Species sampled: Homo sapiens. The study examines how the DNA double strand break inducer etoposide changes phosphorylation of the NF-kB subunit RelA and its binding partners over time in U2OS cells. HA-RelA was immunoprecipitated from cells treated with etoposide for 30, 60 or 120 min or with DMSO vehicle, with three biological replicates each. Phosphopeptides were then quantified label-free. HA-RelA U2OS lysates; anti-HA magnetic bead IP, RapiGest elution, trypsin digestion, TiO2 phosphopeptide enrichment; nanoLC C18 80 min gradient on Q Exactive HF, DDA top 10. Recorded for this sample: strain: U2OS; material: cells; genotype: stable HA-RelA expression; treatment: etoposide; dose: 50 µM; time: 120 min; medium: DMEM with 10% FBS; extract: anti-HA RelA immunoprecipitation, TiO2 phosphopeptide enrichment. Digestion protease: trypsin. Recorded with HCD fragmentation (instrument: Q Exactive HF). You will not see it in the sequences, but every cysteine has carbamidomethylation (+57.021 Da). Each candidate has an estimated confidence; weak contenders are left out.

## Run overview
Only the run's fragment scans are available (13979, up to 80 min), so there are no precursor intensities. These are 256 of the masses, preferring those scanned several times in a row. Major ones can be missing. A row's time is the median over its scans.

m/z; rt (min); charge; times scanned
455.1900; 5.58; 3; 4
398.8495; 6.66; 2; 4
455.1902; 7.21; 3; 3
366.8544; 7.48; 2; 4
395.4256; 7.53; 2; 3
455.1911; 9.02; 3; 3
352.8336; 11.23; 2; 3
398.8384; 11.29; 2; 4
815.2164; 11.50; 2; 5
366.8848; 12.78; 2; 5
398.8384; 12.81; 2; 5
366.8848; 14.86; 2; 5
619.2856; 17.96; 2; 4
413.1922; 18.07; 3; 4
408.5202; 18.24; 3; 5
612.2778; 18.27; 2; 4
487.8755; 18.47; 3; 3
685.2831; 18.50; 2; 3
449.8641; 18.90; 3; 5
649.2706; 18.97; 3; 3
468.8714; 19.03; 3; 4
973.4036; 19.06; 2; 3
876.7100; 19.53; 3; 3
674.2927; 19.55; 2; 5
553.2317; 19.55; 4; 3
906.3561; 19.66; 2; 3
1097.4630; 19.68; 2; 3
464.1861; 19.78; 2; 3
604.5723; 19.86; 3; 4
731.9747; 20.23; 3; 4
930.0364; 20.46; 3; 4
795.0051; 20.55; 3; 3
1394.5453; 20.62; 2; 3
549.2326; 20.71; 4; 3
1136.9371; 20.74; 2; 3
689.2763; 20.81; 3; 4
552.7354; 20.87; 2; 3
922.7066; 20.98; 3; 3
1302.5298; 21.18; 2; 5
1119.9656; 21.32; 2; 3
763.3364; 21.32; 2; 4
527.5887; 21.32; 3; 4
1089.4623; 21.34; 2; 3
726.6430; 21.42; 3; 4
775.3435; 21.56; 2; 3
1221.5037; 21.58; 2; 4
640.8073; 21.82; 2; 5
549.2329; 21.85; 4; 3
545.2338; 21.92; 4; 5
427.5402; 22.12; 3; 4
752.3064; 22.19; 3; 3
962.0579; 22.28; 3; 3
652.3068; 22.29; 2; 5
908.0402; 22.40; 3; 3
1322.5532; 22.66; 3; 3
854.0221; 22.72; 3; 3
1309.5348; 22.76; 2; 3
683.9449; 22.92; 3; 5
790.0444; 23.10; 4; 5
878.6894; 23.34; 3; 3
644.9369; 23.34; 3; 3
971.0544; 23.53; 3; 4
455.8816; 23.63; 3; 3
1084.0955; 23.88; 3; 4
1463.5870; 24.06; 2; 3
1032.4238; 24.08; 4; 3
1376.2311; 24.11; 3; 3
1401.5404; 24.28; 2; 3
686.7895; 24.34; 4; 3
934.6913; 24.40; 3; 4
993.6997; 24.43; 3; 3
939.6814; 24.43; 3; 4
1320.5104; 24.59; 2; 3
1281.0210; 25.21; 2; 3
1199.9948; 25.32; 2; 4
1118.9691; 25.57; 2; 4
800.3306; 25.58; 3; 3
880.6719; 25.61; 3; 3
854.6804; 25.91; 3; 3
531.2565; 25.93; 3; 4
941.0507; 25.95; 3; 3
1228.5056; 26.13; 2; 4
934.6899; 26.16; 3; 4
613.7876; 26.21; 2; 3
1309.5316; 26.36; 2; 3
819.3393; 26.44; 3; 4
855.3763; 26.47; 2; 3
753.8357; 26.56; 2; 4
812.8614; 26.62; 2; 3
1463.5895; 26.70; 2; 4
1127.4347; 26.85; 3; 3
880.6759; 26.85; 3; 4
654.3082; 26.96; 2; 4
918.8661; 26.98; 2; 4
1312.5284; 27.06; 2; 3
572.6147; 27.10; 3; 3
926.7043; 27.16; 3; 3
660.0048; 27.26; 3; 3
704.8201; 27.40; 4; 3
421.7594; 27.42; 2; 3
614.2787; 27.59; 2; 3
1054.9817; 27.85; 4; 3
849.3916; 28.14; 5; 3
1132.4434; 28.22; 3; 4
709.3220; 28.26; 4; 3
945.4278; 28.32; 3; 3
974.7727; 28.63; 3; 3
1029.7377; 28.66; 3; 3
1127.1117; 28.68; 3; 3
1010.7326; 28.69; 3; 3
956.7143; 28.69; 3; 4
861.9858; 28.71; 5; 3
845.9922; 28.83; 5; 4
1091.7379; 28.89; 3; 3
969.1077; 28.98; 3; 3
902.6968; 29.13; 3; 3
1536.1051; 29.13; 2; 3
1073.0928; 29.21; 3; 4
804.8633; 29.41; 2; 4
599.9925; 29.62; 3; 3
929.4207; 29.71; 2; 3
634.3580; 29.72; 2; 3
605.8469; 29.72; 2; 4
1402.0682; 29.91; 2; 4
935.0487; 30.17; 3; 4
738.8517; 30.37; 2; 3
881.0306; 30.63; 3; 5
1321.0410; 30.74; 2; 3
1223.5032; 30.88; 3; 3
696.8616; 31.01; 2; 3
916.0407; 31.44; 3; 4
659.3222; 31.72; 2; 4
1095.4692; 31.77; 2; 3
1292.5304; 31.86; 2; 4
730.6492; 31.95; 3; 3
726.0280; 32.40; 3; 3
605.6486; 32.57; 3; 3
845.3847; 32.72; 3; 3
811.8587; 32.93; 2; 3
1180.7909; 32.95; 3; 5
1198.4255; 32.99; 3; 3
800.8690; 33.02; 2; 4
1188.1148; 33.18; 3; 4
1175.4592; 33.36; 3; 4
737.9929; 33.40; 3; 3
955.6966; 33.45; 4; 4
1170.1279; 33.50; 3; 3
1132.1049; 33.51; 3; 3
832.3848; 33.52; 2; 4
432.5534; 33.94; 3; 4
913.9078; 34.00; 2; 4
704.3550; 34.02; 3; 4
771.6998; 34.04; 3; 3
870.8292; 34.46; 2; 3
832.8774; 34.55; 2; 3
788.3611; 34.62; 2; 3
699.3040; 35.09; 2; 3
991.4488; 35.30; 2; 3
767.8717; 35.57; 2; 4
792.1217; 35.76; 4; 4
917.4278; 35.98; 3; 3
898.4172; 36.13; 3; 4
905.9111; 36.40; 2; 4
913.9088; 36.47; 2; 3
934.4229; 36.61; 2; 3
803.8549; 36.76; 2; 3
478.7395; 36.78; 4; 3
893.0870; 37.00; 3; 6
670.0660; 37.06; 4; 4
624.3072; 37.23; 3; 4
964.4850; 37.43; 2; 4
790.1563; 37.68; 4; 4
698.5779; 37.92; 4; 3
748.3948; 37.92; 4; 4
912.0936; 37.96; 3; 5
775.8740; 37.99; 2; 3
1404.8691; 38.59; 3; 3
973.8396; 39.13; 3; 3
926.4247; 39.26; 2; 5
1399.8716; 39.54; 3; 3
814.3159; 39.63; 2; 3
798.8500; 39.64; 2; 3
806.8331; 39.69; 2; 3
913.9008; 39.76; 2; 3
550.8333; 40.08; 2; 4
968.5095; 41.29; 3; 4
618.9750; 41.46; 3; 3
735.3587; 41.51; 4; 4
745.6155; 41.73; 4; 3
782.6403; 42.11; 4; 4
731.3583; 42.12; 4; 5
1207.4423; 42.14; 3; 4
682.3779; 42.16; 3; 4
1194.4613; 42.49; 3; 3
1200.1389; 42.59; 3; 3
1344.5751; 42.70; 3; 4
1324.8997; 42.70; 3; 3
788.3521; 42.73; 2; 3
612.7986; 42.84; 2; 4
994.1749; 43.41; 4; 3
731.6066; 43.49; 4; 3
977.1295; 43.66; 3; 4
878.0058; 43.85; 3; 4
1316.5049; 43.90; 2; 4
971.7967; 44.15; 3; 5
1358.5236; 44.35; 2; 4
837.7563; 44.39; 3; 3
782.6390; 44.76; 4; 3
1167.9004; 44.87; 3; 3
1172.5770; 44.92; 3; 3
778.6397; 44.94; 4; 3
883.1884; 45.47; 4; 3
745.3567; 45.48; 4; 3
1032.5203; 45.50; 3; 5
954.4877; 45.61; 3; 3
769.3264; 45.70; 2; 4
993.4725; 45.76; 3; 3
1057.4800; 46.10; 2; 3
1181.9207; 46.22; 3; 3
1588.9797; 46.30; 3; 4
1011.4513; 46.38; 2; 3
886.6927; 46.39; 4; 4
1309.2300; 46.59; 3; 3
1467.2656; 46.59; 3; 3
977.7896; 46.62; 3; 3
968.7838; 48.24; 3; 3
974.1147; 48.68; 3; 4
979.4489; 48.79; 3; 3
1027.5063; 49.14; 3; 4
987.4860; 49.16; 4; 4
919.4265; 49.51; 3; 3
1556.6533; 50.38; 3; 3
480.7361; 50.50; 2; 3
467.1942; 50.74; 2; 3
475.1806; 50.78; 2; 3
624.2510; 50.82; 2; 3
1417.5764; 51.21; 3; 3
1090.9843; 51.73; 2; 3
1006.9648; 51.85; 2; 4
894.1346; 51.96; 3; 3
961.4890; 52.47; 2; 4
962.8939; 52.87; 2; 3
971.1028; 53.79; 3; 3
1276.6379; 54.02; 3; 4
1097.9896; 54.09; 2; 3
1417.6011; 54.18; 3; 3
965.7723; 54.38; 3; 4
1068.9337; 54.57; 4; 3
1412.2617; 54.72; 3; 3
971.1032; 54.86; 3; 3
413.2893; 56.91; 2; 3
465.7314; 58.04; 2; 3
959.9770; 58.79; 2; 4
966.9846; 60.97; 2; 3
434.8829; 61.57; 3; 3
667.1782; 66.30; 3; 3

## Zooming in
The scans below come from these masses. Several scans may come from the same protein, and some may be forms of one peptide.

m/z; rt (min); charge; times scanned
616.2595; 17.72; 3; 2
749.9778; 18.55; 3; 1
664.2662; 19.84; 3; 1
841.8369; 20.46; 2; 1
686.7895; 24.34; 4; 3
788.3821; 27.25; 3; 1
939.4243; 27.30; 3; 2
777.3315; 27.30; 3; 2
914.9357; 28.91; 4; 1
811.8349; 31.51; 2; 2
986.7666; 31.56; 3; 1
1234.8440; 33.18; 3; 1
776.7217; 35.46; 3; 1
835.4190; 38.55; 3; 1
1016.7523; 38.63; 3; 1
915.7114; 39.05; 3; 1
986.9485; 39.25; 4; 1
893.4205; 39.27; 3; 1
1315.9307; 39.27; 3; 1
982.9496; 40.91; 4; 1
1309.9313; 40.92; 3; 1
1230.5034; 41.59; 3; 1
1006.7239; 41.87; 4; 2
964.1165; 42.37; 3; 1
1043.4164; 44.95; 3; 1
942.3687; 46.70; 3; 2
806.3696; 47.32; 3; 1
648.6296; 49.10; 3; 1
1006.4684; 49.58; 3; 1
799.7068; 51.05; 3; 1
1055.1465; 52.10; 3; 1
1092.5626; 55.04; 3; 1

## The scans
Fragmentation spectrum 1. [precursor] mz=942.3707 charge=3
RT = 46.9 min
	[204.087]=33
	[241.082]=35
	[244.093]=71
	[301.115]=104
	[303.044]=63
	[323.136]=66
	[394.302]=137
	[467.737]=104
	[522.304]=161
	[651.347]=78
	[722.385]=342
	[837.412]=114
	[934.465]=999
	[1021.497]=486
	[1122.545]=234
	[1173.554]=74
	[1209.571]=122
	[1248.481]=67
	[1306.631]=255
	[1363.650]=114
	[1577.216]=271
Best match: QPNEGS[Phospho]SS[Phospho]QEEEGPSTSPDAESLFR
Confidence: 30%
Alternatives: QPNEGS[Phospho]S[Phospho]SQEEEGPSTSPDAESLFR [30%]; QPNEGSS[Phospho]S[Phospho]QEEEGPSTSPDAESLFR [30%]
Localization is not certain.
Interpreted peaks (first sequence): y8 = 934.465; y9 = 1021.497; y6 = 722.385; y12 = 1306.631; y10 = 1122.545; y4 = 522.304; y11 = 1209.571; y7 = 837.412; y13 = 1363.650; int. NEG = 301.115; y8++ = 467.737; y5 = 651.347; int. NE = 244.093; b3-NH3 = 323.136

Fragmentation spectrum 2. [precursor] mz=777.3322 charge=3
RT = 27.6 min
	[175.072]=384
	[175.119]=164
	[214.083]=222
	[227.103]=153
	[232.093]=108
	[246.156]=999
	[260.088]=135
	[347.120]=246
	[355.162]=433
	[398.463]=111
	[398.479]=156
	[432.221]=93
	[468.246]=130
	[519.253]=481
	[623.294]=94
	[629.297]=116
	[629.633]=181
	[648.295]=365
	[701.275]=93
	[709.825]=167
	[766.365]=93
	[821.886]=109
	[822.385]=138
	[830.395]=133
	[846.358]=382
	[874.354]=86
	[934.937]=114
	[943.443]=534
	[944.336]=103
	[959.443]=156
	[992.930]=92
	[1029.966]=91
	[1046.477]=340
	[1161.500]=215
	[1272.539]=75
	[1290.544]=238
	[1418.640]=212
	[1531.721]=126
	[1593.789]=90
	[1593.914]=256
Best match: SSGDPEQIKEDSLS[Phospho]EESADAR
Confidence: 99%
Interpreted peaks: y2 = 246.156; y17-H3PO4++ = 943.443; y5 = 519.253; int. PEQ = 355.162; b2 = 175.072; y8-H3PO4 = 846.358; y6 = 648.295; y10-H3PO4 = 1046.477; b4 = 347.120; y12-H3PO4 = 1290.544; b3-H2O = 214.083; y11-H3PO4 = 1161.500; y13-H3PO4 = 1418.640; y13-H3PO4++ = 709.825; y1 = 175.119; y9-H3PO4 = 959.443; int. PE = 227.103; int. SGD = 260.088; y15-H3PO4++ = 830.395; int. PEQI = 468.246; y14-H3PO4 = 1531.721; b3 = 232.093; y8 = 944.336; b7 = 701.275; y14-H3PO4++ = 766.365; y4 = 432.221

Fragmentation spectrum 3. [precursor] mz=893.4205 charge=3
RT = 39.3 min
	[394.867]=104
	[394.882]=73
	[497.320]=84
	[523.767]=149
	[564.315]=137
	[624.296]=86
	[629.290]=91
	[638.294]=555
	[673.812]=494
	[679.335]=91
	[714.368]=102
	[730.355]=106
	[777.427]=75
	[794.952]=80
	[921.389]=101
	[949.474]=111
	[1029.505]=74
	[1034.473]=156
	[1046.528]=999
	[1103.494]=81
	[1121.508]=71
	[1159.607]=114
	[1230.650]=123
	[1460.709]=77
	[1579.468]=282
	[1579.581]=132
Best match: unidentified

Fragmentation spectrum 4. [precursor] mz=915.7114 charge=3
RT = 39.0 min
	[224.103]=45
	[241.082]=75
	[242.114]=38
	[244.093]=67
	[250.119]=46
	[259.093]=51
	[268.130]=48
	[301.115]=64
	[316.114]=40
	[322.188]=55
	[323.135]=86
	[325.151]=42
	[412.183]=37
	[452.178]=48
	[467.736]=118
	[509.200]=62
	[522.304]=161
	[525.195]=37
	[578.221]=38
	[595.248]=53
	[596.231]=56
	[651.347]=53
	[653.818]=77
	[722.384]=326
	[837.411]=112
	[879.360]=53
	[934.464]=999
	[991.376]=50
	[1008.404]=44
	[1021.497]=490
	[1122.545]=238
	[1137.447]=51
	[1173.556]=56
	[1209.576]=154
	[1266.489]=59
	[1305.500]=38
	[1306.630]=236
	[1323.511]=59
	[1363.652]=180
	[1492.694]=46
Best match: QPNEGSSS[Phospho]QEEEGPSTSPDAESLFR
Confidence: 55%
Alternatives: QPNEGSS[Phospho]SQEEEGPSTSPDAESLFR [40%]; QPNEGS[Phospho]SSQEEEGPSTSPDAESLFR [5%]
Localization is not certain.
Interpreted peaks (first sequence): y8 = 934.464; y9 = 1021.497; y6 = 722.384; y10 = 1122.545; y12 = 1306.630; y13 = 1363.652; y4 = 522.304; y11 = 1209.576; y8++ = 467.736; y7 = 837.411; b3-NH3 = 323.135; y12++ = 653.818; int. EE-H2O = 241.082; int. NE = 244.093; int. NEG = 301.115; b5-NH3 = 509.200; b6-NH3 = 596.231; y2 = 322.188; y5 = 651.347; b6-H2O = 595.248; int. EE = 259.093; b4-NH3 = 452.178; y14 = 1492.694; int. GPS-H2O = 224.103; int. EEG = 316.114; int. GPS = 242.114

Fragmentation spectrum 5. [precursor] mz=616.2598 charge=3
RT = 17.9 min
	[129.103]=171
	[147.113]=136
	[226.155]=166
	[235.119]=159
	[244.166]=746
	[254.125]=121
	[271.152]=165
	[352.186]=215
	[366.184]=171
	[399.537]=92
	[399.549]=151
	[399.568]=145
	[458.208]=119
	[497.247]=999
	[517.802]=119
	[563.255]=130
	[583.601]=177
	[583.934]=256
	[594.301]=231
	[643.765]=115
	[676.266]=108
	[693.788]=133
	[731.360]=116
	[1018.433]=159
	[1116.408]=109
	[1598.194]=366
Best match: NRPEPHS[Phospho]DEN[Deamidated]GSTTPK
Confidence: 90%
Interpreted peaks: b4 = 497.247; y2 = 244.166; prec-H3PO4+++ M+1 = 583.934; b5 = 594.301; prec-H3PO4+++ = 583.601; y1-H2O = 129.103; b6++ = 366.184; y2-H2O = 226.155; b2 = 271.152; y10-H3PO4 = 1018.433; int. PH = 235.119; y1 = 147.113; b2-NH3 = 254.125; b8-H3PO4++ = 458.208; b6 = 731.360; y10 = 1116.408

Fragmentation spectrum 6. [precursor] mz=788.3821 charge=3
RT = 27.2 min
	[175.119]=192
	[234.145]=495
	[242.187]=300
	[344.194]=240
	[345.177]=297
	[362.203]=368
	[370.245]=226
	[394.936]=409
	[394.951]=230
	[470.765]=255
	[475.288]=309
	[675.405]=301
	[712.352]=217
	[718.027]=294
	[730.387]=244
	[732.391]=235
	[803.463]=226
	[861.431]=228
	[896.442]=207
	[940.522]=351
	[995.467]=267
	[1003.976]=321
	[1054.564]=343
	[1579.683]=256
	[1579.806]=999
Best match: IKQNES[Phospho]ATDEINHQSLIQSK
Confidence: 60%
Alternatives: IKQNESAT[Phospho]DEINHQSLIQSK [30%]
Localization is not certain.
Interpreted peaks (first sequence): y2 = 234.145; y3 = 362.203; y8 = 940.522; y9 = 1054.564; y4 = 475.288; y6 = 675.405; b2 = 242.187; y3-NH3 = 345.177; y8++ = 470.765; y3-H2O = 344.194; b3 = 370.245; y7 = 803.463

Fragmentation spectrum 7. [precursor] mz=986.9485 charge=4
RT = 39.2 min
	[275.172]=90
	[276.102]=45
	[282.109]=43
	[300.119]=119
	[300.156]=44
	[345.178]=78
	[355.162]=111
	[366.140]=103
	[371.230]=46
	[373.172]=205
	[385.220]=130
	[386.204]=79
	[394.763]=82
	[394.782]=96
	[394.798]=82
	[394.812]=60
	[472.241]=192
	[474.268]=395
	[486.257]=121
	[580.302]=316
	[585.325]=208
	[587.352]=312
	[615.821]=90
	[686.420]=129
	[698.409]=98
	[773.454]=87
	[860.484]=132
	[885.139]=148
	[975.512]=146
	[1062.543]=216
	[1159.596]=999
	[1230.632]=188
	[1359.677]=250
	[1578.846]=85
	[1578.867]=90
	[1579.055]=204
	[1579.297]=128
Best match: VDTGVILEEGELKDDGEDS[Phospho]EM[Oxidation]QVEAPSDSSVIAQQK selected as M+1
Confidence: 90%
Interpreted peaks: y11 = 1159.596; y4 = 474.268; y11++ = 580.302; y5 = 587.352; y13 = 1359.677; y10 = 1062.543; b6 = 585.325; b4 = 373.172; b5 = 472.241; y12 = 1230.632; y9 = 975.512; y8 = 860.484; y3-H2O = 385.220; y6 = 686.420; int. ELKD = 486.257; int. PSD = 300.119; b4-H2O = 355.162; b7 = 698.409; y12++ = 615.821; y2 = 275.172; y7 = 773.454; y3-NH3 = 386.204; a4 = 345.178; int. ELK = 371.230; int. M[Oxidation]Q = 276.102; int. GEL = 300.156; int. PSD-H2O = 282.109

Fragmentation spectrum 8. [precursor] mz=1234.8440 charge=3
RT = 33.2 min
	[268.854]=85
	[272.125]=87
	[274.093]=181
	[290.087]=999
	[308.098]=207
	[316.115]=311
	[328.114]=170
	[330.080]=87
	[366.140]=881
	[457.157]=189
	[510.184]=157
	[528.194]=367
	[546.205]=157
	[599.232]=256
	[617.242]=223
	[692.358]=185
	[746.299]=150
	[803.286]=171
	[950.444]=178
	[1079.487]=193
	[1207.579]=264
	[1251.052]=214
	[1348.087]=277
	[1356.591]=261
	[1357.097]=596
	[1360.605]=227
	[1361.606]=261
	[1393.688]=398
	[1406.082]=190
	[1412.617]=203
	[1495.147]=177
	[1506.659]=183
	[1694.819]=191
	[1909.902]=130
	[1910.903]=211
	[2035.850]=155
Best match: ETDEAAFEPDYNES[Phospho]DSESNVSVKEEESSGNISK
Confidence: 35%
Alternatives: ETDEAAFEPDYNESDSES[Phospho]NVSVKEEESSGNISK [20%]; ETDEAAFEPDYNESDS[Phospho]ESNVSVKEEESSGNISK [20%]; ETDEAAFEPDY[Phospho]NESDSESNVSVKEEESSGNISK [15%]
Localization is not certain.
Interpreted peaks (first sequence): y25-H3PO4++ M+1 = 1357.097; y13 = 1393.688; b5-H2O = 528.194; int. DEA = 316.115; y11 = 1207.579; y25-H3PO4++ = 1356.591; b6-H2O = 599.232; b6 = 617.242; y18 M+1 = 1910.903; y10 = 1079.487; b4-H2O = 457.157; y7 = 692.358; y9 = 950.444; b3-H2O = 328.114; b5 = 546.205; b7-H2O = 746.299; y18 = 1909.902; int. EAA = 272.125

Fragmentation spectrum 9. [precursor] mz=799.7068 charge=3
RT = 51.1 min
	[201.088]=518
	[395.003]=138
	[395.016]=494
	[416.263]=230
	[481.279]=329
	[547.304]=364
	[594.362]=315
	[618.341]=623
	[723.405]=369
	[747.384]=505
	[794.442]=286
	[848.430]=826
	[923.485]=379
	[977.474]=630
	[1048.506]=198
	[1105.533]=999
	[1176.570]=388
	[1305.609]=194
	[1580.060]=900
Best match: VS[Phospho]LQALEAEAEAGAETEAMLQR
Confidence: 99%
Interpreted peaks: y10 = 1105.533; y7 = 848.430; y8 = 977.474; y5 = 618.341; int. EA = 201.088; y6 = 747.384; y11 = 1176.570; b9-H3PO4 = 923.485; b7-H3PO4 = 723.405; y4 = 547.304; b5-H3PO4 = 481.279; b6-H3PO4 = 594.362; b8-H3PO4 = 794.442; y3 = 416.263; y9 = 1048.506; y12 = 1305.609

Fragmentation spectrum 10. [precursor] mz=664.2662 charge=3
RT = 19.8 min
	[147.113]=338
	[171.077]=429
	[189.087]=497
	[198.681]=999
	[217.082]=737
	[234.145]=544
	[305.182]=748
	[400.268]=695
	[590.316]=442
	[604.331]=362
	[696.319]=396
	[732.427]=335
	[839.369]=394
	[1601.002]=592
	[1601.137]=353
Best match: TDDTS[Phospho]GEDNDEKEAVASK
Confidence: 50%
Alternatives: TDDT[Phospho]SGEDNDEKEAVASK [40%]
Localization is not certain.
Interpreted peaks (first sequence): y3 = 305.182; b2 = 217.082; y2 = 234.145; a2 = 189.087; y13++ = 696.319; y6 = 604.331; y1 = 147.113; y7 = 732.427

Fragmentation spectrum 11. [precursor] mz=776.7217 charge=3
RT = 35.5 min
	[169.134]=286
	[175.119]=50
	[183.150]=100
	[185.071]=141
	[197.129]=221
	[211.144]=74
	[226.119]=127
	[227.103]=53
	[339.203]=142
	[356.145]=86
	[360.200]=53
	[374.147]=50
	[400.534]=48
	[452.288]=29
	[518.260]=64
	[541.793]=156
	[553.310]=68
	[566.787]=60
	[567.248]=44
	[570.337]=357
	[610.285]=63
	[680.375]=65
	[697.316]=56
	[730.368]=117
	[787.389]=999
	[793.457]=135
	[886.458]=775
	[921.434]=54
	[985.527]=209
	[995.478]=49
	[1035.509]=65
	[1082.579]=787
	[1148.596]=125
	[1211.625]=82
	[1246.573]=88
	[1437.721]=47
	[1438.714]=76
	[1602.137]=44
Best match: LPQLSKGS[Phospho]PEEPVVGCPLGQR
Confidence: 85%
Alternatives: LPQLS[Phospho]KGSPEEPVVGCPLGQR [15%]
Localization is not certain.
Interpreted peaks (first sequence): y7 = 787.389; y10 = 1082.579; y8 = 886.458; y5 = 570.337; int. PV-CO = 169.134; int. PV = 197.129; y9 = 985.527; y10++ = 541.793; b3 = 339.203; b8-H3PO4 = 793.457; int. PQ = 226.119; b11-H3PO4 = 1148.596; y6 = 730.368; a2 = 183.150; b11 = 1246.573; int. PEE = 356.145; y11 = 1211.625; y13 M+1 = 1438.714; b2 = 211.144; y5-NH3 = 553.310; int. PE = 227.103; y3 = 360.200; y1 = 175.119; y18++ = 995.478; y13 = 1437.721; b4 = 452.288

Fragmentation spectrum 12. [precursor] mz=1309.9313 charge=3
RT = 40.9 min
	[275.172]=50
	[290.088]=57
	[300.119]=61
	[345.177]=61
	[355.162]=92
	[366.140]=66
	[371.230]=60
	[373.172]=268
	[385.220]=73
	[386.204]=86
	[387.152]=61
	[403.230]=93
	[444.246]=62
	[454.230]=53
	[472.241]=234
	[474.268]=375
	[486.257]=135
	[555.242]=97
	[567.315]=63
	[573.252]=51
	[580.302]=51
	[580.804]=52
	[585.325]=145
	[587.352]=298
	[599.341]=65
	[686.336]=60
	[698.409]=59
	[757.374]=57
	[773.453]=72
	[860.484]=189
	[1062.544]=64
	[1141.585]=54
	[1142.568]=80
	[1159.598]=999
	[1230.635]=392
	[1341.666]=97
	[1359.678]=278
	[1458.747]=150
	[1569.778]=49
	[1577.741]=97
Best match: VDTGVILEEGELKDDGEDS[Phospho]EMQVEAPSDSSVIAQQK
Confidence: 90%
Interpreted peaks: y11 = 1159.598; y12 = 1230.635; y4 = 474.268; y5 = 587.352; y13 = 1359.678; b4 = 373.172; b5 = 472.241; y8 = 860.484; y14 = 1458.747; b6 = 585.325; int. ELKD = 486.257; y13-H2O = 1341.666; y3 = 403.230; b4-H2O = 355.162; y3-NH3 = 386.204; b11 = 1142.568; y3-H2O = 385.220; y7 = 773.453; y10 = 1062.544; b6-H2O = 567.315; a5 = 444.246; int. PSDS = 387.152; int. PSD = 300.119; a4 = 345.177; int. ELK = 371.230; b7 = 698.409; y11-H2O = 1141.585; b5-H2O = 454.230; y11++ M+1 = 580.804; y11++ = 580.302; int. PSDSSV = 573.252; y2 = 275.172; y15-NH3 = 1569.778

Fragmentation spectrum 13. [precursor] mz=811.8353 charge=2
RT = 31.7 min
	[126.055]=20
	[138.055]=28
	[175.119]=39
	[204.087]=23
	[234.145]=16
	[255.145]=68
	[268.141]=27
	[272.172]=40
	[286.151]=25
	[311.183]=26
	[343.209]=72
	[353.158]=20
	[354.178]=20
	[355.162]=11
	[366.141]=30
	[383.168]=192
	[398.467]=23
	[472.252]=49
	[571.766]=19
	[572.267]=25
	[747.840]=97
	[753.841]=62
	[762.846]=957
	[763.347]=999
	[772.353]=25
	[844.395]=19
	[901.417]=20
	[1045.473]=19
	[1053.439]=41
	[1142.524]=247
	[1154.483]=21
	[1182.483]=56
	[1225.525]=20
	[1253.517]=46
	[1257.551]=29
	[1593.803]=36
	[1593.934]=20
Best match: [Acetyl]-S[Phospho]RDPGSGGWEEAPR
Confidence: 99%
Interpreted peaks: prec-H3PO4++ M+1 = 763.347; prec-H3PO4++ = 762.846; y11 = 1142.524; b3-H3PO4 = 383.168; y3 = 343.209; y2-NH3 = 255.145; b11-H3PO4 = 1182.483; y4 = 472.252; b12-H3PO4 = 1253.517; b10-H3PO4 = 1053.439; y2 = 272.172; y1 = 175.119; y12 = 1257.551; b2-H3PO4 = 268.141; y11++ M+1 = 572.267; y8 = 901.417; y11++ = 571.766; y10 = 1045.473; y7 = 844.395

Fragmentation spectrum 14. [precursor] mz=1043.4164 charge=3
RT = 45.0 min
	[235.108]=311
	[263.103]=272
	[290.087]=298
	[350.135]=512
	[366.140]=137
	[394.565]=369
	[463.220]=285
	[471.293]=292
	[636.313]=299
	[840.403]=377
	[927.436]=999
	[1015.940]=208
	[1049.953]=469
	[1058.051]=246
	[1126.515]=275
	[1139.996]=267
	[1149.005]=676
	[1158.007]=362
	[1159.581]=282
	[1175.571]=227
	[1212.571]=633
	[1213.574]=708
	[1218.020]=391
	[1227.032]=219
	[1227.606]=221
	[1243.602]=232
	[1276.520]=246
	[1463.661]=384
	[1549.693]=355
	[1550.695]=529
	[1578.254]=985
Best match: LSFDSS[Phospho]PTS[Phospho]STDGHSSYGLDSGFCTISR
Confidence: 10%
Alternatives: LSFDSS[Phospho]PTSS[Phospho]TDGHSSYGLDSGFCTISR [10%]; LSFDS[Phospho]S[Phospho]PTSSTDGHSSYGLDSGFCTISR [5%]
Localization is not certain.
Interpreted peaks (first sequence): y8 = 927.436; y11 M+1 = 1213.574; y11 = 1212.571; y14 M+1 = 1550.695; int. SFD = 350.135; y7 = 840.403; y14 = 1549.693; y5 = 636.313; b4 = 463.220

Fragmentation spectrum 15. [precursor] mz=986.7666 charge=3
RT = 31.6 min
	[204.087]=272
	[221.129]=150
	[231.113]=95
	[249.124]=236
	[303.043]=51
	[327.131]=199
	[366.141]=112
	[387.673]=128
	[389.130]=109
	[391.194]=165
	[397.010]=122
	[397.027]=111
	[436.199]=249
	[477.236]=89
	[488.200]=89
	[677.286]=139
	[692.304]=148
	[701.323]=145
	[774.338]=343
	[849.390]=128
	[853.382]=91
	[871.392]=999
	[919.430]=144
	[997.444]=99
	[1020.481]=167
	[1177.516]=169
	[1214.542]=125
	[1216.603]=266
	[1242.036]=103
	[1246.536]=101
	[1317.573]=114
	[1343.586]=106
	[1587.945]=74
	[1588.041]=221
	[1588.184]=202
Best match: FTIDS[Phospho]DAVSASSPEKESQQPPGGGDTDR
Confidence: 60%
Alternatives: FTIDSDAVSASS[Phospho]PEKESQQPPGGGDTDR [20%]; FTIDSDAVSAS[Phospho]SPEKESQQPPGGGDTDR [5%]
Localization is not certain.
Interpreted peaks (first sequence): y9 = 871.392; y8 = 774.338; y9++ = 436.199; b2 = 249.124; y3 = 391.194; a2 = 221.129; y7 = 677.286; y8++ = 387.673; y16++ = 849.390; y12 = 1214.542; int. GDTD = 389.130; y13 = 1343.586; b2-H2O = 231.113; y9-H2O = 853.382; b4 = 477.236

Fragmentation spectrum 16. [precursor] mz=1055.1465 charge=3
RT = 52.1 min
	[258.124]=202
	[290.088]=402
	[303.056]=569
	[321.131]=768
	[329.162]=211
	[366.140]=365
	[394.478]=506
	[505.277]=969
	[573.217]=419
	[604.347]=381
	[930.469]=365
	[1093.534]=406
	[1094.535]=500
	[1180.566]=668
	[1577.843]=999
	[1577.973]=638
Best match: WAAELPFPADSSDPASQLSYS[Phospho]QEVGGPFK selected as M+2
Confidence: 60%
Interpreted peaks: y5 = 505.277; y11-H3PO4 = 1180.566; y10-H3PO4 M+1 = 1094.535; int. PADSSD = 573.217; y10-H3PO4 = 1093.534; y6 = 604.347; y9-H3PO4 = 930.469; b3 = 329.162; b2 = 258.124

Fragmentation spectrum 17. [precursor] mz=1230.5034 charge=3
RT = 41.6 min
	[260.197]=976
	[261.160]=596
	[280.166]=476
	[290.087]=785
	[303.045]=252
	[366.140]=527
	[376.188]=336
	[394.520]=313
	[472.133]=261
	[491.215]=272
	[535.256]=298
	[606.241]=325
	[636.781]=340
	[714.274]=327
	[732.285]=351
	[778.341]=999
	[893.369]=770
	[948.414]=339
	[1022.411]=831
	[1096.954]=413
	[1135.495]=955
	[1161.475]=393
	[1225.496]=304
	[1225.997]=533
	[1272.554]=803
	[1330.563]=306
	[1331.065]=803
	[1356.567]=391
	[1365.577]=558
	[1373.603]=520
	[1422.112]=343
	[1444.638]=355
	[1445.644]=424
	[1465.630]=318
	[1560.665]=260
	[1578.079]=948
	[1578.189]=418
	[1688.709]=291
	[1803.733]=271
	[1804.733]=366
Best match: FLDDDGSIS[Phospho]PIEESTAEDEDATHLEDNECDIK
Confidence: 75%
Alternatives: FLDDDGS[Phospho]ISPIEESTAEDEDATHLEDNECDIK [25%]
Localization is not certain.
Interpreted peaks (first sequence): y6 = 778.341; y2 = 260.197; y9 = 1135.495; y8 = 1022.411; y10 = 1272.554; y23++ M+1 = 1331.065; y7 = 893.369; b2 = 261.160; y21++ M+1 = 1225.997; y11 = 1373.603; y12 M+1 = 1445.644; y11-NH3 = 1356.567; y15 M+1 = 1804.733; y12 = 1444.638; b7-H2O = 732.285; y10++ = 636.781; b3 = 376.188; b5 = 606.241; y23++ = 1330.563; y21++ = 1225.496; y4 = 535.256; y14 = 1688.709; b4 = 491.215; y15 = 1803.733

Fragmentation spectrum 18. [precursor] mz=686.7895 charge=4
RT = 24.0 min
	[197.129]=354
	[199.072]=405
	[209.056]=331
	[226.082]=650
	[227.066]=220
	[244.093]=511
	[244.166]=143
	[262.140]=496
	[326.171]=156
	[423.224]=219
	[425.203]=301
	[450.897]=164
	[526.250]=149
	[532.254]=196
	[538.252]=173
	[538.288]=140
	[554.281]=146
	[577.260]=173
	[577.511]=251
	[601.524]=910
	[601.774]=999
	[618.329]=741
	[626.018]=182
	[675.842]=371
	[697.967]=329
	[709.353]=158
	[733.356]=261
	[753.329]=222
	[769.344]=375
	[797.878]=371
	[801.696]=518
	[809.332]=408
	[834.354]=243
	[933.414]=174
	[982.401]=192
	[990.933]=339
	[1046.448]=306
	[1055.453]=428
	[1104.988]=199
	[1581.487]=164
Best match: ENPPVEDS[Phospho]SDEDDKRNQGNLYDK
Confidence: 55%
Alternatives: ENPPVEDSS[Phospho]DEDDKRNQGNLYDK [40%]
Localization is not certain.
Interpreted peaks (first sequence): y10++ = 618.329; b2-H2O = 226.082; b2 = 244.093; y2 = 262.140; y18-H3PO4++ = 1055.453; y13++ = 797.878; y11++ = 675.842; int. PV = 197.129; y17-H3PO4++ = 990.933; y3 = 425.203; y12++ = 733.356; y21+++ = 834.354; b2-NH3 = 227.066; int. PPVE = 423.224; y19-H3PO4++ = 1104.988; y13+++ = 532.254; y16++ = 982.401; y21++++ = 626.018; y16-H3PO4++ = 933.414; int. PPVED = 538.252; y11+++ = 450.897; y6 = 709.353; int. PVE = 326.171; y9++ = 554.281; y4 = 538.288

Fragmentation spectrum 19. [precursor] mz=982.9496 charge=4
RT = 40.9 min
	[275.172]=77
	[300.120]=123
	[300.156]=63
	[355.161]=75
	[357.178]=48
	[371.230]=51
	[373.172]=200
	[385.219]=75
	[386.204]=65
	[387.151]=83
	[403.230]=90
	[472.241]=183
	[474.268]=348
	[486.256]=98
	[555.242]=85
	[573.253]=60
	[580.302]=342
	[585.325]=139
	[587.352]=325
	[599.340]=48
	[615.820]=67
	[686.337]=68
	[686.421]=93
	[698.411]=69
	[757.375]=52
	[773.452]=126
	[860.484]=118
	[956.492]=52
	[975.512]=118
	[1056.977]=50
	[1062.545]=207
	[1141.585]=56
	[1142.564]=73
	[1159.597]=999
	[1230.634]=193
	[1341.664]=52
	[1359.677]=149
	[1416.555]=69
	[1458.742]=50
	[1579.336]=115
Best match: VDTGVILEEGELKDDGEDS[Phospho]EMQVEAPSDSSVIAQQK selected as M+1
Confidence: 98%
Interpreted peaks: y11 = 1159.597; y4 = 474.268; y11++ = 580.302; y5 = 587.352; y10 = 1062.545; b4 = 373.172; y12 = 1230.634; b5 = 472.241; y13 = 1359.677; b6 = 585.325; y7 = 773.452; int. PSD = 300.120; y9 = 975.512; y8 = 860.484; int. ELKD = 486.256; y6 = 686.421; y3 = 403.230; int. PSDS = 387.151; y2 = 275.172; y3-H2O = 385.219; b4-H2O = 355.161; b11 = 1142.564; b7 = 698.411; y12++ = 615.820; y3-NH3 = 386.204; int. GEL = 300.156; int. PSDSSV = 573.253; y11-H2O = 1141.585; b9 = 956.492; y13-H2O = 1341.664; int. ELK = 371.230; y14 = 1458.742; b20-H3PO4++ = 1056.977; int. QVE = 357.178

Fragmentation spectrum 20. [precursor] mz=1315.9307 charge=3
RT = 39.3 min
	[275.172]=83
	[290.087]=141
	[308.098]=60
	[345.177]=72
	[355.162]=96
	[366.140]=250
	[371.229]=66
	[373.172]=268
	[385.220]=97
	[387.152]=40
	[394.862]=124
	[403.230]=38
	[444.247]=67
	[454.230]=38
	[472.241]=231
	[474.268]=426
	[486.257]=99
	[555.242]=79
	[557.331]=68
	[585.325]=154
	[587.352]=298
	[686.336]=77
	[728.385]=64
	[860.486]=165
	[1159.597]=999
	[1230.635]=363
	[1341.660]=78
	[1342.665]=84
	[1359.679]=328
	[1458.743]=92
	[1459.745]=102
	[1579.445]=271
Best match: VDTGVILEEGELKDDGEDS[Phospho]EM[Oxidation]QVEAPSDSSVIAQQK selected as M+2
Confidence: 90%
Interpreted peaks: y11 = 1159.597; y4 = 474.268; y12 = 1230.635; y13 = 1359.679; y5 = 587.352; b4 = 373.172; b5 = 472.241; y8 = 860.486; b6 = 585.325; y14 M+1 = 1459.745; int. ELKD = 486.257; y3-H2O = 385.220; b4-H2O = 355.162; y14 = 1458.743; y13-H2O M+1 = 1342.665; y2 = 275.172; y13-H2O = 1341.660; a4 = 345.177; a6 = 557.331; a5 = 444.247; int. ELK = 371.229; int. PSDS = 387.152; b5-H2O = 454.230; y3 = 403.230

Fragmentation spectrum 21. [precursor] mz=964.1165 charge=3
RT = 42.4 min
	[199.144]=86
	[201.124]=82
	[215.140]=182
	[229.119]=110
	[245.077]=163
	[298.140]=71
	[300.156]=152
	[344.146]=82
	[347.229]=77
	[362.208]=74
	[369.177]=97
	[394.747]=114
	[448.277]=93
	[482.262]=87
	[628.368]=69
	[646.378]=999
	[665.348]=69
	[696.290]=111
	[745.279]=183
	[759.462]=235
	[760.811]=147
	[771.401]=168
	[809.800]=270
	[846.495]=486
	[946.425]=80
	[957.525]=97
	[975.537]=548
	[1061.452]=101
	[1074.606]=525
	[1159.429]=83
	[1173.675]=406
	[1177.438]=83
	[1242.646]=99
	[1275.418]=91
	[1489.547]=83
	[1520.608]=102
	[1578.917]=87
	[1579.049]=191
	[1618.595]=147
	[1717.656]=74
Best match: TLFEDRDS[Phospho]DSQDEVVVESLPTTSIK
Confidence: 95%
Interpreted peaks: y6 = 646.378; y9 = 975.537; y10 = 1074.606; y8 = 846.495; y11 = 1173.675; b13++ = 809.800; y7 = 759.462; b12++ = 745.279; b2 = 215.140; int. ED = 245.077; int. PTT = 300.156; b13 = 1618.595; b13-H3PO4++ = 760.811; b12-H3PO4++ = 696.290; int. EV = 229.119; b13-H3PO4 = 1520.608; b9-H3PO4 = 1061.452; y9-H2O = 957.525; y4 = 448.277; int. VV = 199.144; b9 = 1159.429; b12 = 1489.547; int. SL = 201.124; int. DEV = 344.146; b8-H3PO4 = 946.425; y3 = 347.229; b3 = 362.208; b14 = 1717.656; y6-H2O = 628.368

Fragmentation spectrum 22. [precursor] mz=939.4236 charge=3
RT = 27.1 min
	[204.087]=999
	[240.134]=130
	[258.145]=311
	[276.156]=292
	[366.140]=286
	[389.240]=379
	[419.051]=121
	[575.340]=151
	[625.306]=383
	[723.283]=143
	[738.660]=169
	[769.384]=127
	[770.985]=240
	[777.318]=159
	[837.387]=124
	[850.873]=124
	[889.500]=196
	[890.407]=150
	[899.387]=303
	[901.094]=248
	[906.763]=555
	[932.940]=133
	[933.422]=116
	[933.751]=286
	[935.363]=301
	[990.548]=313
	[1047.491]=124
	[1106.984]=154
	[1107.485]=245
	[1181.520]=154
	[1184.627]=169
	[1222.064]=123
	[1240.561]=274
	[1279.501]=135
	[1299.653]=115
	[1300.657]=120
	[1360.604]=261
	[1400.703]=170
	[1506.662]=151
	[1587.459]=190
Best match: NVGERS[Phospho]PDQSEHTDGHTSVQSVIEK
Confidence: 90%
Interpreted peaks: prec-H3PO4+++ = 906.763; b6-H3PO4 = 625.306; y3 = 389.240; y9 = 990.548; y2-H2O = 258.145; b8 = 935.363; y2 = 276.156; prec-NH3+++ = 933.751; y8 = 889.500; y13 = 1400.703; y11 = 1184.627; b11-H3PO4 = 1181.520; y5 = 575.340; b6 = 723.283; b11 = 1279.501; y17-NH3++ = 932.940; y14++ = 769.384; b8-H3PO4 = 837.387; y19++ = 1047.491; b23-H3PO4++ = 1222.064; y12 M+1 = 1300.657; prec-H2O+++ = 933.422; y12 = 1299.653

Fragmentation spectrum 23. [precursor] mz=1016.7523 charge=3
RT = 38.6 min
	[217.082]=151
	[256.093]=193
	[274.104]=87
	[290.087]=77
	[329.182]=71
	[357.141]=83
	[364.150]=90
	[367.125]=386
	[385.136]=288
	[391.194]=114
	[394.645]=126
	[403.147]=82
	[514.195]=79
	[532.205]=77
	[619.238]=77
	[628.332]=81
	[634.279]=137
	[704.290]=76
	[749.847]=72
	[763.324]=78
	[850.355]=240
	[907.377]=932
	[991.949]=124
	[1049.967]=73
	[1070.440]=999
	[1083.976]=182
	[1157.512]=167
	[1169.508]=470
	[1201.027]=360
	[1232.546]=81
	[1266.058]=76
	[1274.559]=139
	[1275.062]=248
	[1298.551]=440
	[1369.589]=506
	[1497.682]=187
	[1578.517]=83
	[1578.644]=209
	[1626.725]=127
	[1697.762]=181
Best match: EGSEFSFS[Phospho]DGEVAEKAEVYGSENESER
Confidence: 99%
Interpreted peaks: y9 = 1070.440; y8 = 907.377; y12 = 1369.589; y10 = 1169.508; y11 = 1298.551; y22-H3PO4++ = 1201.027; b4-H2O = 385.136; y23-H3PO4++ M+1 = 1275.062; y7 = 850.355; b3-H2O = 256.093; y13 = 1497.682; y20-H3PO4++ = 1083.976; y15 = 1697.762; y21-H3PO4++ = 1157.512; int. SE = 217.082; y23-H3PO4++ = 1274.559; y5 = 634.279; y14 = 1626.725; y18++ = 991.949; y3 = 391.194; int. SEF = 364.150; b3 = 274.104; b4 = 403.147; y6 = 763.324; b6-H2O = 619.238; b5-H2O = 532.205; int. AEK = 329.182

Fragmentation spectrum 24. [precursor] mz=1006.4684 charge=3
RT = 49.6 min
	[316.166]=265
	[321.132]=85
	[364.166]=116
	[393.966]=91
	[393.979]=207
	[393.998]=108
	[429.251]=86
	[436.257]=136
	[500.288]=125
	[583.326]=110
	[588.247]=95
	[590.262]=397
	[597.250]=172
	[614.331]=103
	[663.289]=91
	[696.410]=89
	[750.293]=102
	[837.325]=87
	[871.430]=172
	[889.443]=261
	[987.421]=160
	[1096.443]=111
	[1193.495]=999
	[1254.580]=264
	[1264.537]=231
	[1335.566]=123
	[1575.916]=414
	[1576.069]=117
Best match: QEPSS[Phospho]PPLAPGLPAFLAAPGTTSCPECGK
Confidence: 70%
Alternatives: QEPS[Phospho]SPPLAPGLPAFLAAPGTTSCPECGK [20%]
Localization is not certain.
Interpreted peaks (first sequence): y11 = 1193.495; y5 = 590.262; int. PAF = 316.166; b12 = 1254.580; b9-H3PO4 = 889.443; y12 = 1264.537; y11++ = 597.250; b9 = 987.421; int. PLAPG = 436.257; int. PAFLA = 500.288; y13 = 1335.566; y3 = 364.166; y10 = 1096.443; int. PGLPAF = 583.326; y6 = 750.293; y11-H2O++ = 588.247; y7 = 837.325; int. LPAF = 429.251

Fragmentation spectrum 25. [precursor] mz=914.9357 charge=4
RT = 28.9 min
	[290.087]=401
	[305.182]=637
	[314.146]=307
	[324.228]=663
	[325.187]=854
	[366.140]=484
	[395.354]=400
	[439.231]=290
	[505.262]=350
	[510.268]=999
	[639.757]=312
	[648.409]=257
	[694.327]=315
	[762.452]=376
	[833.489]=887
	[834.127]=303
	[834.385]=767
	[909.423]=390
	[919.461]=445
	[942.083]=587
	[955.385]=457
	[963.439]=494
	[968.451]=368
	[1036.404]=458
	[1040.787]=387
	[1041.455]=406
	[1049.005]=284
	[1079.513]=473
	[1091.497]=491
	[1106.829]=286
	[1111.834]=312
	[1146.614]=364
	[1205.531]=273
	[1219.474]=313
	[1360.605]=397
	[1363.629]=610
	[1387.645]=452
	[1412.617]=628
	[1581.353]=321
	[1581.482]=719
Best match: LPLPVQNAPSETSEEEPKRS[Phospho]PAQQESNQAEASK
Confidence: 90%
Interpreted peaks: int. PVQNA = 510.268; b8 = 833.489; int. PVQ = 325.187; y30++++ M+1 = 834.385; b3 = 324.228; y3 = 305.182; y25++ = 1412.617; y25-H3PO4++ = 1363.629; y25+++ = 942.083; y9 = 963.439; y10 = 1091.497; y13 = 1387.645; y17-H3PO4++ = 919.461; b7 = 762.452; y17++ = 968.451; b11 = 1146.614; y5 = 505.262; y13++ = 694.327; y30+++ = 1111.834; int. QNA = 314.146; y30++++ = 834.127; int. PVQN = 439.231; y21++ = 1205.531; b6 = 648.409

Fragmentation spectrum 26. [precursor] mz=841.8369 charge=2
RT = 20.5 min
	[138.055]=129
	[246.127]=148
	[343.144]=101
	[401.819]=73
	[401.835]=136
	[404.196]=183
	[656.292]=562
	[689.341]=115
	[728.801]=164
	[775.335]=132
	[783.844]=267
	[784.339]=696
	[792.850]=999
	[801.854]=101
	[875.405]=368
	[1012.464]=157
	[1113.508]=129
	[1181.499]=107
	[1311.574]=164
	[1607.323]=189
Best match: CLS[Phospho]ETHGEREPCK
Confidence: 99%
Interpreted peaks: prec-H3PO4++ = 792.850; y11-H3PO4++ = 656.292; y7 = 875.405; y3 = 404.196; y11-H3PO4 = 1311.574; y8 = 1012.464; a2 = 246.127; y9 = 1113.508; y5 = 689.341; b10-H3PO4 = 1181.499; b3-H3PO4 = 343.144

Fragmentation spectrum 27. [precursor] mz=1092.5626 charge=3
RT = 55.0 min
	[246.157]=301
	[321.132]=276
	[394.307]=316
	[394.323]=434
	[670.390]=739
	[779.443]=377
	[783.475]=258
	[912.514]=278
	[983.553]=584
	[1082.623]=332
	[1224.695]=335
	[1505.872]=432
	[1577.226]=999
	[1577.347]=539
Best match: QVS[Phospho]GAAALVPAPSGPDSGQPLAAAVAELPVLDAR
Confidence: 75%
Alternatives: QVSGAAALVPAPS[Phospho]GPDSGQPLAAAVAELPVLDAR [5%]; QVSGAAALVPAPSGPDS[Phospho]GQPLAAAVAELPVLDAR [5%]
Localization is not certain.
Interpreted peaks (first sequence): y6 = 670.390; y9 = 983.553; y15 = 1505.872; b9-H3PO4 = 779.443; y12 = 1224.695; y10 = 1082.623; y2 = 246.157; y8 = 912.514; y7 = 783.475

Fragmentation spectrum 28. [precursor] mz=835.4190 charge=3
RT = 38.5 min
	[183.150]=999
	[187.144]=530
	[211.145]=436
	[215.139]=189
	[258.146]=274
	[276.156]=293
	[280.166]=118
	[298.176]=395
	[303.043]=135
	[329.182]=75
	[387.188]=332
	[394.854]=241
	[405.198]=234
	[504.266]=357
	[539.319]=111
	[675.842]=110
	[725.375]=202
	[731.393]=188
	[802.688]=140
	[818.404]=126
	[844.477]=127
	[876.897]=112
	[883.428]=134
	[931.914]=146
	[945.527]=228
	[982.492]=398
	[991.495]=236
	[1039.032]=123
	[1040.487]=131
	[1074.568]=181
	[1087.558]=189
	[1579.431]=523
Best match: ITPLSLQTQGS[Phospho]SHETLNIVEEK
Confidence: 35%
Alternatives: ITPLSLQTQGSS[Phospho]HETLNIVEEK [30%]; ITPLSLQT[Phospho]QGSSHETLNIVEEK [15%]; ITPLS[Phospho]LQTQGSSHETLNIVEEK [10%]
Localization is not certain.
Interpreted peaks (first sequence): int. PL-CO = 183.150; a2 = 187.144; int. PL = 211.145; int. PLS = 298.176; y4 = 504.266; y3-H2O = 387.188; y2 = 276.156; y2-H2O = 258.146; y18-H3PO4++ = 991.495; y3 = 405.198; y8 = 945.527; b2 = 215.139; y6 = 731.393; y9 = 1074.568; y16-NH3++ = 931.914; y18++ = 1040.487; y7 = 844.477; int. PLS-H2O = 280.166; int. PLSLQ = 539.319; int. SLQ = 329.182

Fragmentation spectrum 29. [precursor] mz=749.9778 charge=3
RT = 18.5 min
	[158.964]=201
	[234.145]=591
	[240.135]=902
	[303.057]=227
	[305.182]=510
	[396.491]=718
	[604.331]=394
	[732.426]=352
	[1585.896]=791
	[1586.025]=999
Best match: EKTDDTS[Phospho]GEDNDEKEAVASK
Confidence: 35%
Alternatives: EKTDDT[Phospho]SGEDNDEKEAVASK [15%]; EKT[Phospho]DDTSGEDNDEKEAVASK [10%]
Localization is not certain.
Interpreted peaks (first sequence): b2-H2O = 240.135; y2 = 234.145; y3 = 305.182; y6 = 604.331; y7 = 732.426

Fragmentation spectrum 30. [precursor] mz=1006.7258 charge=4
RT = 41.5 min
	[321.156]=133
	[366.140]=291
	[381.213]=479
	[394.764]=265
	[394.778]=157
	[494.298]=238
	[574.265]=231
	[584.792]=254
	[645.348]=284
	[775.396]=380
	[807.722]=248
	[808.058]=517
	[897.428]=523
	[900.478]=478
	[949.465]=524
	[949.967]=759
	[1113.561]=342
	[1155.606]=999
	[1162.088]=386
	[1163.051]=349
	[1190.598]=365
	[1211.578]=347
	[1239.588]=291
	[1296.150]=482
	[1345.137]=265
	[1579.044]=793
Best match: ACSLAASEGLSSAQPNGPPEAEPRPPQS[Phospho]PASTASFIFSK selected as M+2
Confidence: 85%
Interpreted peaks: y11 = 1155.606; y17++ M+1 = 949.967; y17++ = 949.465; y22+++ M+1 = 808.058; y25-H3PO4++ = 1296.150; y3 = 381.213; y8 = 900.478; y22-H3PO4++ = 1162.088; y23-H3PO4++ = 1190.598; y21-H3PO4++ = 1113.561; y23++ = 1239.588; y25++ = 1345.137; y22+++ = 807.722; y4 = 494.298; b6 = 574.265

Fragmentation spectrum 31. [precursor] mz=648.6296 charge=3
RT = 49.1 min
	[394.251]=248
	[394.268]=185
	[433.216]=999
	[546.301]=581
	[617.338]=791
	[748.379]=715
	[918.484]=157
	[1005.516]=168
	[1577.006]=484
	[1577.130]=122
Best match: SSLNSS[Phospho]PWSGLMALGNSR
Confidence: 50%
Alternatives: SSLNS[Phospho]SPWSGLMALGNSR [15%]; SS[Phospho]LNSSPWSGLMALGNSR [10%]; S[Phospho]SLNSSPWSGLMALGNSR [10%]
Localization is not certain.
Interpreted peaks (first sequence): y4 = 433.216; y6 = 617.338; y7 = 748.379; y5 = 546.301; y10 = 1005.516; y9 = 918.484

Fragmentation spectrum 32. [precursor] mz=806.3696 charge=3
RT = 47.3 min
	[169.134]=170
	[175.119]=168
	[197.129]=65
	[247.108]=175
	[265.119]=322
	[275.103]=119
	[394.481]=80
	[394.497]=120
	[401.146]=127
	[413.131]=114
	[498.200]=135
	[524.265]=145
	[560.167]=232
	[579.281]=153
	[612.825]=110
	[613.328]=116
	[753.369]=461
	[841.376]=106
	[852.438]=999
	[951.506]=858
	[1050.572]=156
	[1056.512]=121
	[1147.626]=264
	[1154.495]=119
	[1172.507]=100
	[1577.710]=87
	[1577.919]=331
Best match: EYGS[Phospho]PLKAYT[Phospho]PVVVTQWYR
Confidence: 65%
Alternatives: EYGS[Phospho]PLKAY[Phospho]TPVVVTQWYR [15%]
Localization is not certain.
Interpreted peaks (first sequence): y6 = 852.438; y7 = 951.506; y5 = 753.369; a2 = 265.119; y9 = 1147.626; int. PV-CO = 169.134; y1 = 175.119; y8 = 1050.572; y3 = 524.265; b2-H2O = 275.103; b10-H3PO4 = 1172.507; int. PV = 197.129

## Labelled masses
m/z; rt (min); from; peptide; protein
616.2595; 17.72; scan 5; NRPEPHS[Phospho]DEN[Deamidated]GSTTPK; CEBPZ
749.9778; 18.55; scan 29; EKTDDTS[Phospho]GEDNDEKEAVASK (only a guess); NCOR2, if the peptide is right
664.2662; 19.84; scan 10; TDDTS[Phospho]GEDNDEKEAVASK (site uncertain); NCOR2
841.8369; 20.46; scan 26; CLS[Phospho]ETHGEREPCK; CBX4
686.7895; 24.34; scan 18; ENPPVEDS[Phospho]SDEDDKRNQGNLYDK (site uncertain); STT3B
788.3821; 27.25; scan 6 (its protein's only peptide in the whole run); IKQNES[Phospho]ATDEINHQSLIQSK (site uncertain); FAM111B (rests on one peptide)
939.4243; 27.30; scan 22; NVGERS[Phospho]PDQSEHTDGHTSVQSVIEK; TNIP2
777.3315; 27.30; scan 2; SSGDPEQIKEDSLS[Phospho]EESADAR; RIOK2
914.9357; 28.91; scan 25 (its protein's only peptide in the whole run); LPLPVQNAPSETSEEEPKRS[Phospho]PAQQESNQAEASK; FOXM1 (rests on one peptide)
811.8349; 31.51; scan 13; [Acetyl]-S[Phospho]RDPGSGGWEEAPR; TNIP2
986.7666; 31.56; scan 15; FTIDS[Phospho]DAVSASSPEKESQQPPGGGDTDR (site uncertain); TIAM1
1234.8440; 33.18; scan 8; ETDEAAFEPDYNES[Phospho]DSESNVSVKEEESSGNISK (site uncertain); RBBP6
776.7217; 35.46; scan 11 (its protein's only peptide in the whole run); LPQLSKGS[Phospho]PEEPVVGCPLGQR (site uncertain); PWWP3A (rests on one peptide)
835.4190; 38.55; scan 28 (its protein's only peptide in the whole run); ITPLSLQTQGS[Phospho]SHETLNIVEEK (site uncertain); EPB41L2 (rests on one peptide)
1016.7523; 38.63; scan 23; EGSEFSFS[Phospho]DGEVAEKAEVYGSENESER; RIOK2
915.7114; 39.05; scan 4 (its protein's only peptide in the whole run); QPNEGSSS[Phospho]QEEEGPSTSPDAESLFR (site uncertain); MAGEA4 (rests on one peptide)
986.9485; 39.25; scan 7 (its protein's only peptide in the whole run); VDTGVILEEGELKDDGEDS[Phospho]EM[Oxidation]QVEAPSDSSVIAQQK selected as M+1; CPSF2 (rests on one peptide)
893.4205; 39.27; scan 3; unknown; -
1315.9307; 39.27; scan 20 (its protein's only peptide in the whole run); VDTGVILEEGELKDDGEDS[Phospho]EM[Oxidation]QVEAPSDSSVIAQQK selected as M+2; CPSF2 (rests on one peptide)
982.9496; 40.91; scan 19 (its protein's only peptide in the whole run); VDTGVILEEGELKDDGEDS[Phospho]EMQVEAPSDSSVIAQQK selected as M+1; CPSF2 (rests on one peptide)
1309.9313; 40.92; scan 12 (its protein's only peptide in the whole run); VDTGVILEEGELKDDGEDS[Phospho]EMQVEAPSDSSVIAQQK; CPSF2 (rests on one peptide)
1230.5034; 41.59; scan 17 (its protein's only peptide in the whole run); FLDDDGSIS[Phospho]PIEESTAEDEDATHLEDNECDIK (site uncertain); TAF1D (rests on one peptide)
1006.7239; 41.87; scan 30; ACSLAASEGLSSAQPNGPPEAEPRPPQS[Phospho]PASTASFIFSK selected as M+2; NHSL3
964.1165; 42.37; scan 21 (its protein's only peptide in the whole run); TLFEDRDS[Phospho]DSQDEVVVESLPTTSIK; ANKRD26 (rests on one peptide)
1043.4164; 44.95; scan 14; LSFDSS[Phospho]PTS[Phospho]STDGHSSYGLDSGFCTISR (only a guess); CDC42EP1, if the peptide is right
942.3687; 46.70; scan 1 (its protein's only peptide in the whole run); QPNEGS[Phospho]SS[Phospho]QEEEGPSTSPDAESLFR (site uncertain); MAGEA4 (rests on one peptide)
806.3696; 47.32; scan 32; EYGS[Phospho]PLKAYT[Phospho]PVVVTQWYR (uncertain); CDK11A, if the peptide is right
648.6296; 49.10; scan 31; SSLNSS[Phospho]PWSGLMALGNSR (site uncertain); STT3B
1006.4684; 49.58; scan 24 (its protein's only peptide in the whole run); QEPSS[Phospho]PPLAPGLPAFLAAPGTTSCPECGK (site uncertain); ZNF444 (rests on one peptide)
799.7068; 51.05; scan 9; VS[Phospho]LQALEAEAEAGAETEAMLQR; NHSL3
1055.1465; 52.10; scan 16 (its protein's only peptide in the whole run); WAAELPFPADSSDPASQLSYS[Phospho]QEVGGPFK selected as M+2 (uncertain); FOXM1, if the peptide is right (rests on one peptide)
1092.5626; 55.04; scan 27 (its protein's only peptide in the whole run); QVS[Phospho]GAAALVPAPSGPDSGQPLAAAVAELPVLDAR (site uncertain); PRXL2C (rests on one peptide)

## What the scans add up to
- Scans 2 and 23: 2 peptides of Serine/threonine-protein kinase RIO2 (RIOK2, Q9BVS4). These scans cover residues 330-356 and 369-389 of its 552 residues.
- Scans 9 and 30: 2 peptides of NHS-like protein 3 (NHSL3, Q9P206). These scans cover residues 214-235 and 879-917 of its 1035 residues.
- Scans 13 and 22: 2 peptides of TNFAIP3-interacting protein 2 (TNIP2, Q8NFZ5). These scans cover residues 2-15 and 181-205 of its 429 residues.
- Scans 18 and 31: 2 peptides of Dolichyl-diphosphooligosaccharide--protein glycosyltransferase subunit STT3B (STT3B, Q8TCJ2). These scans cover residues 13-30 and 491-513 of its 826 residues.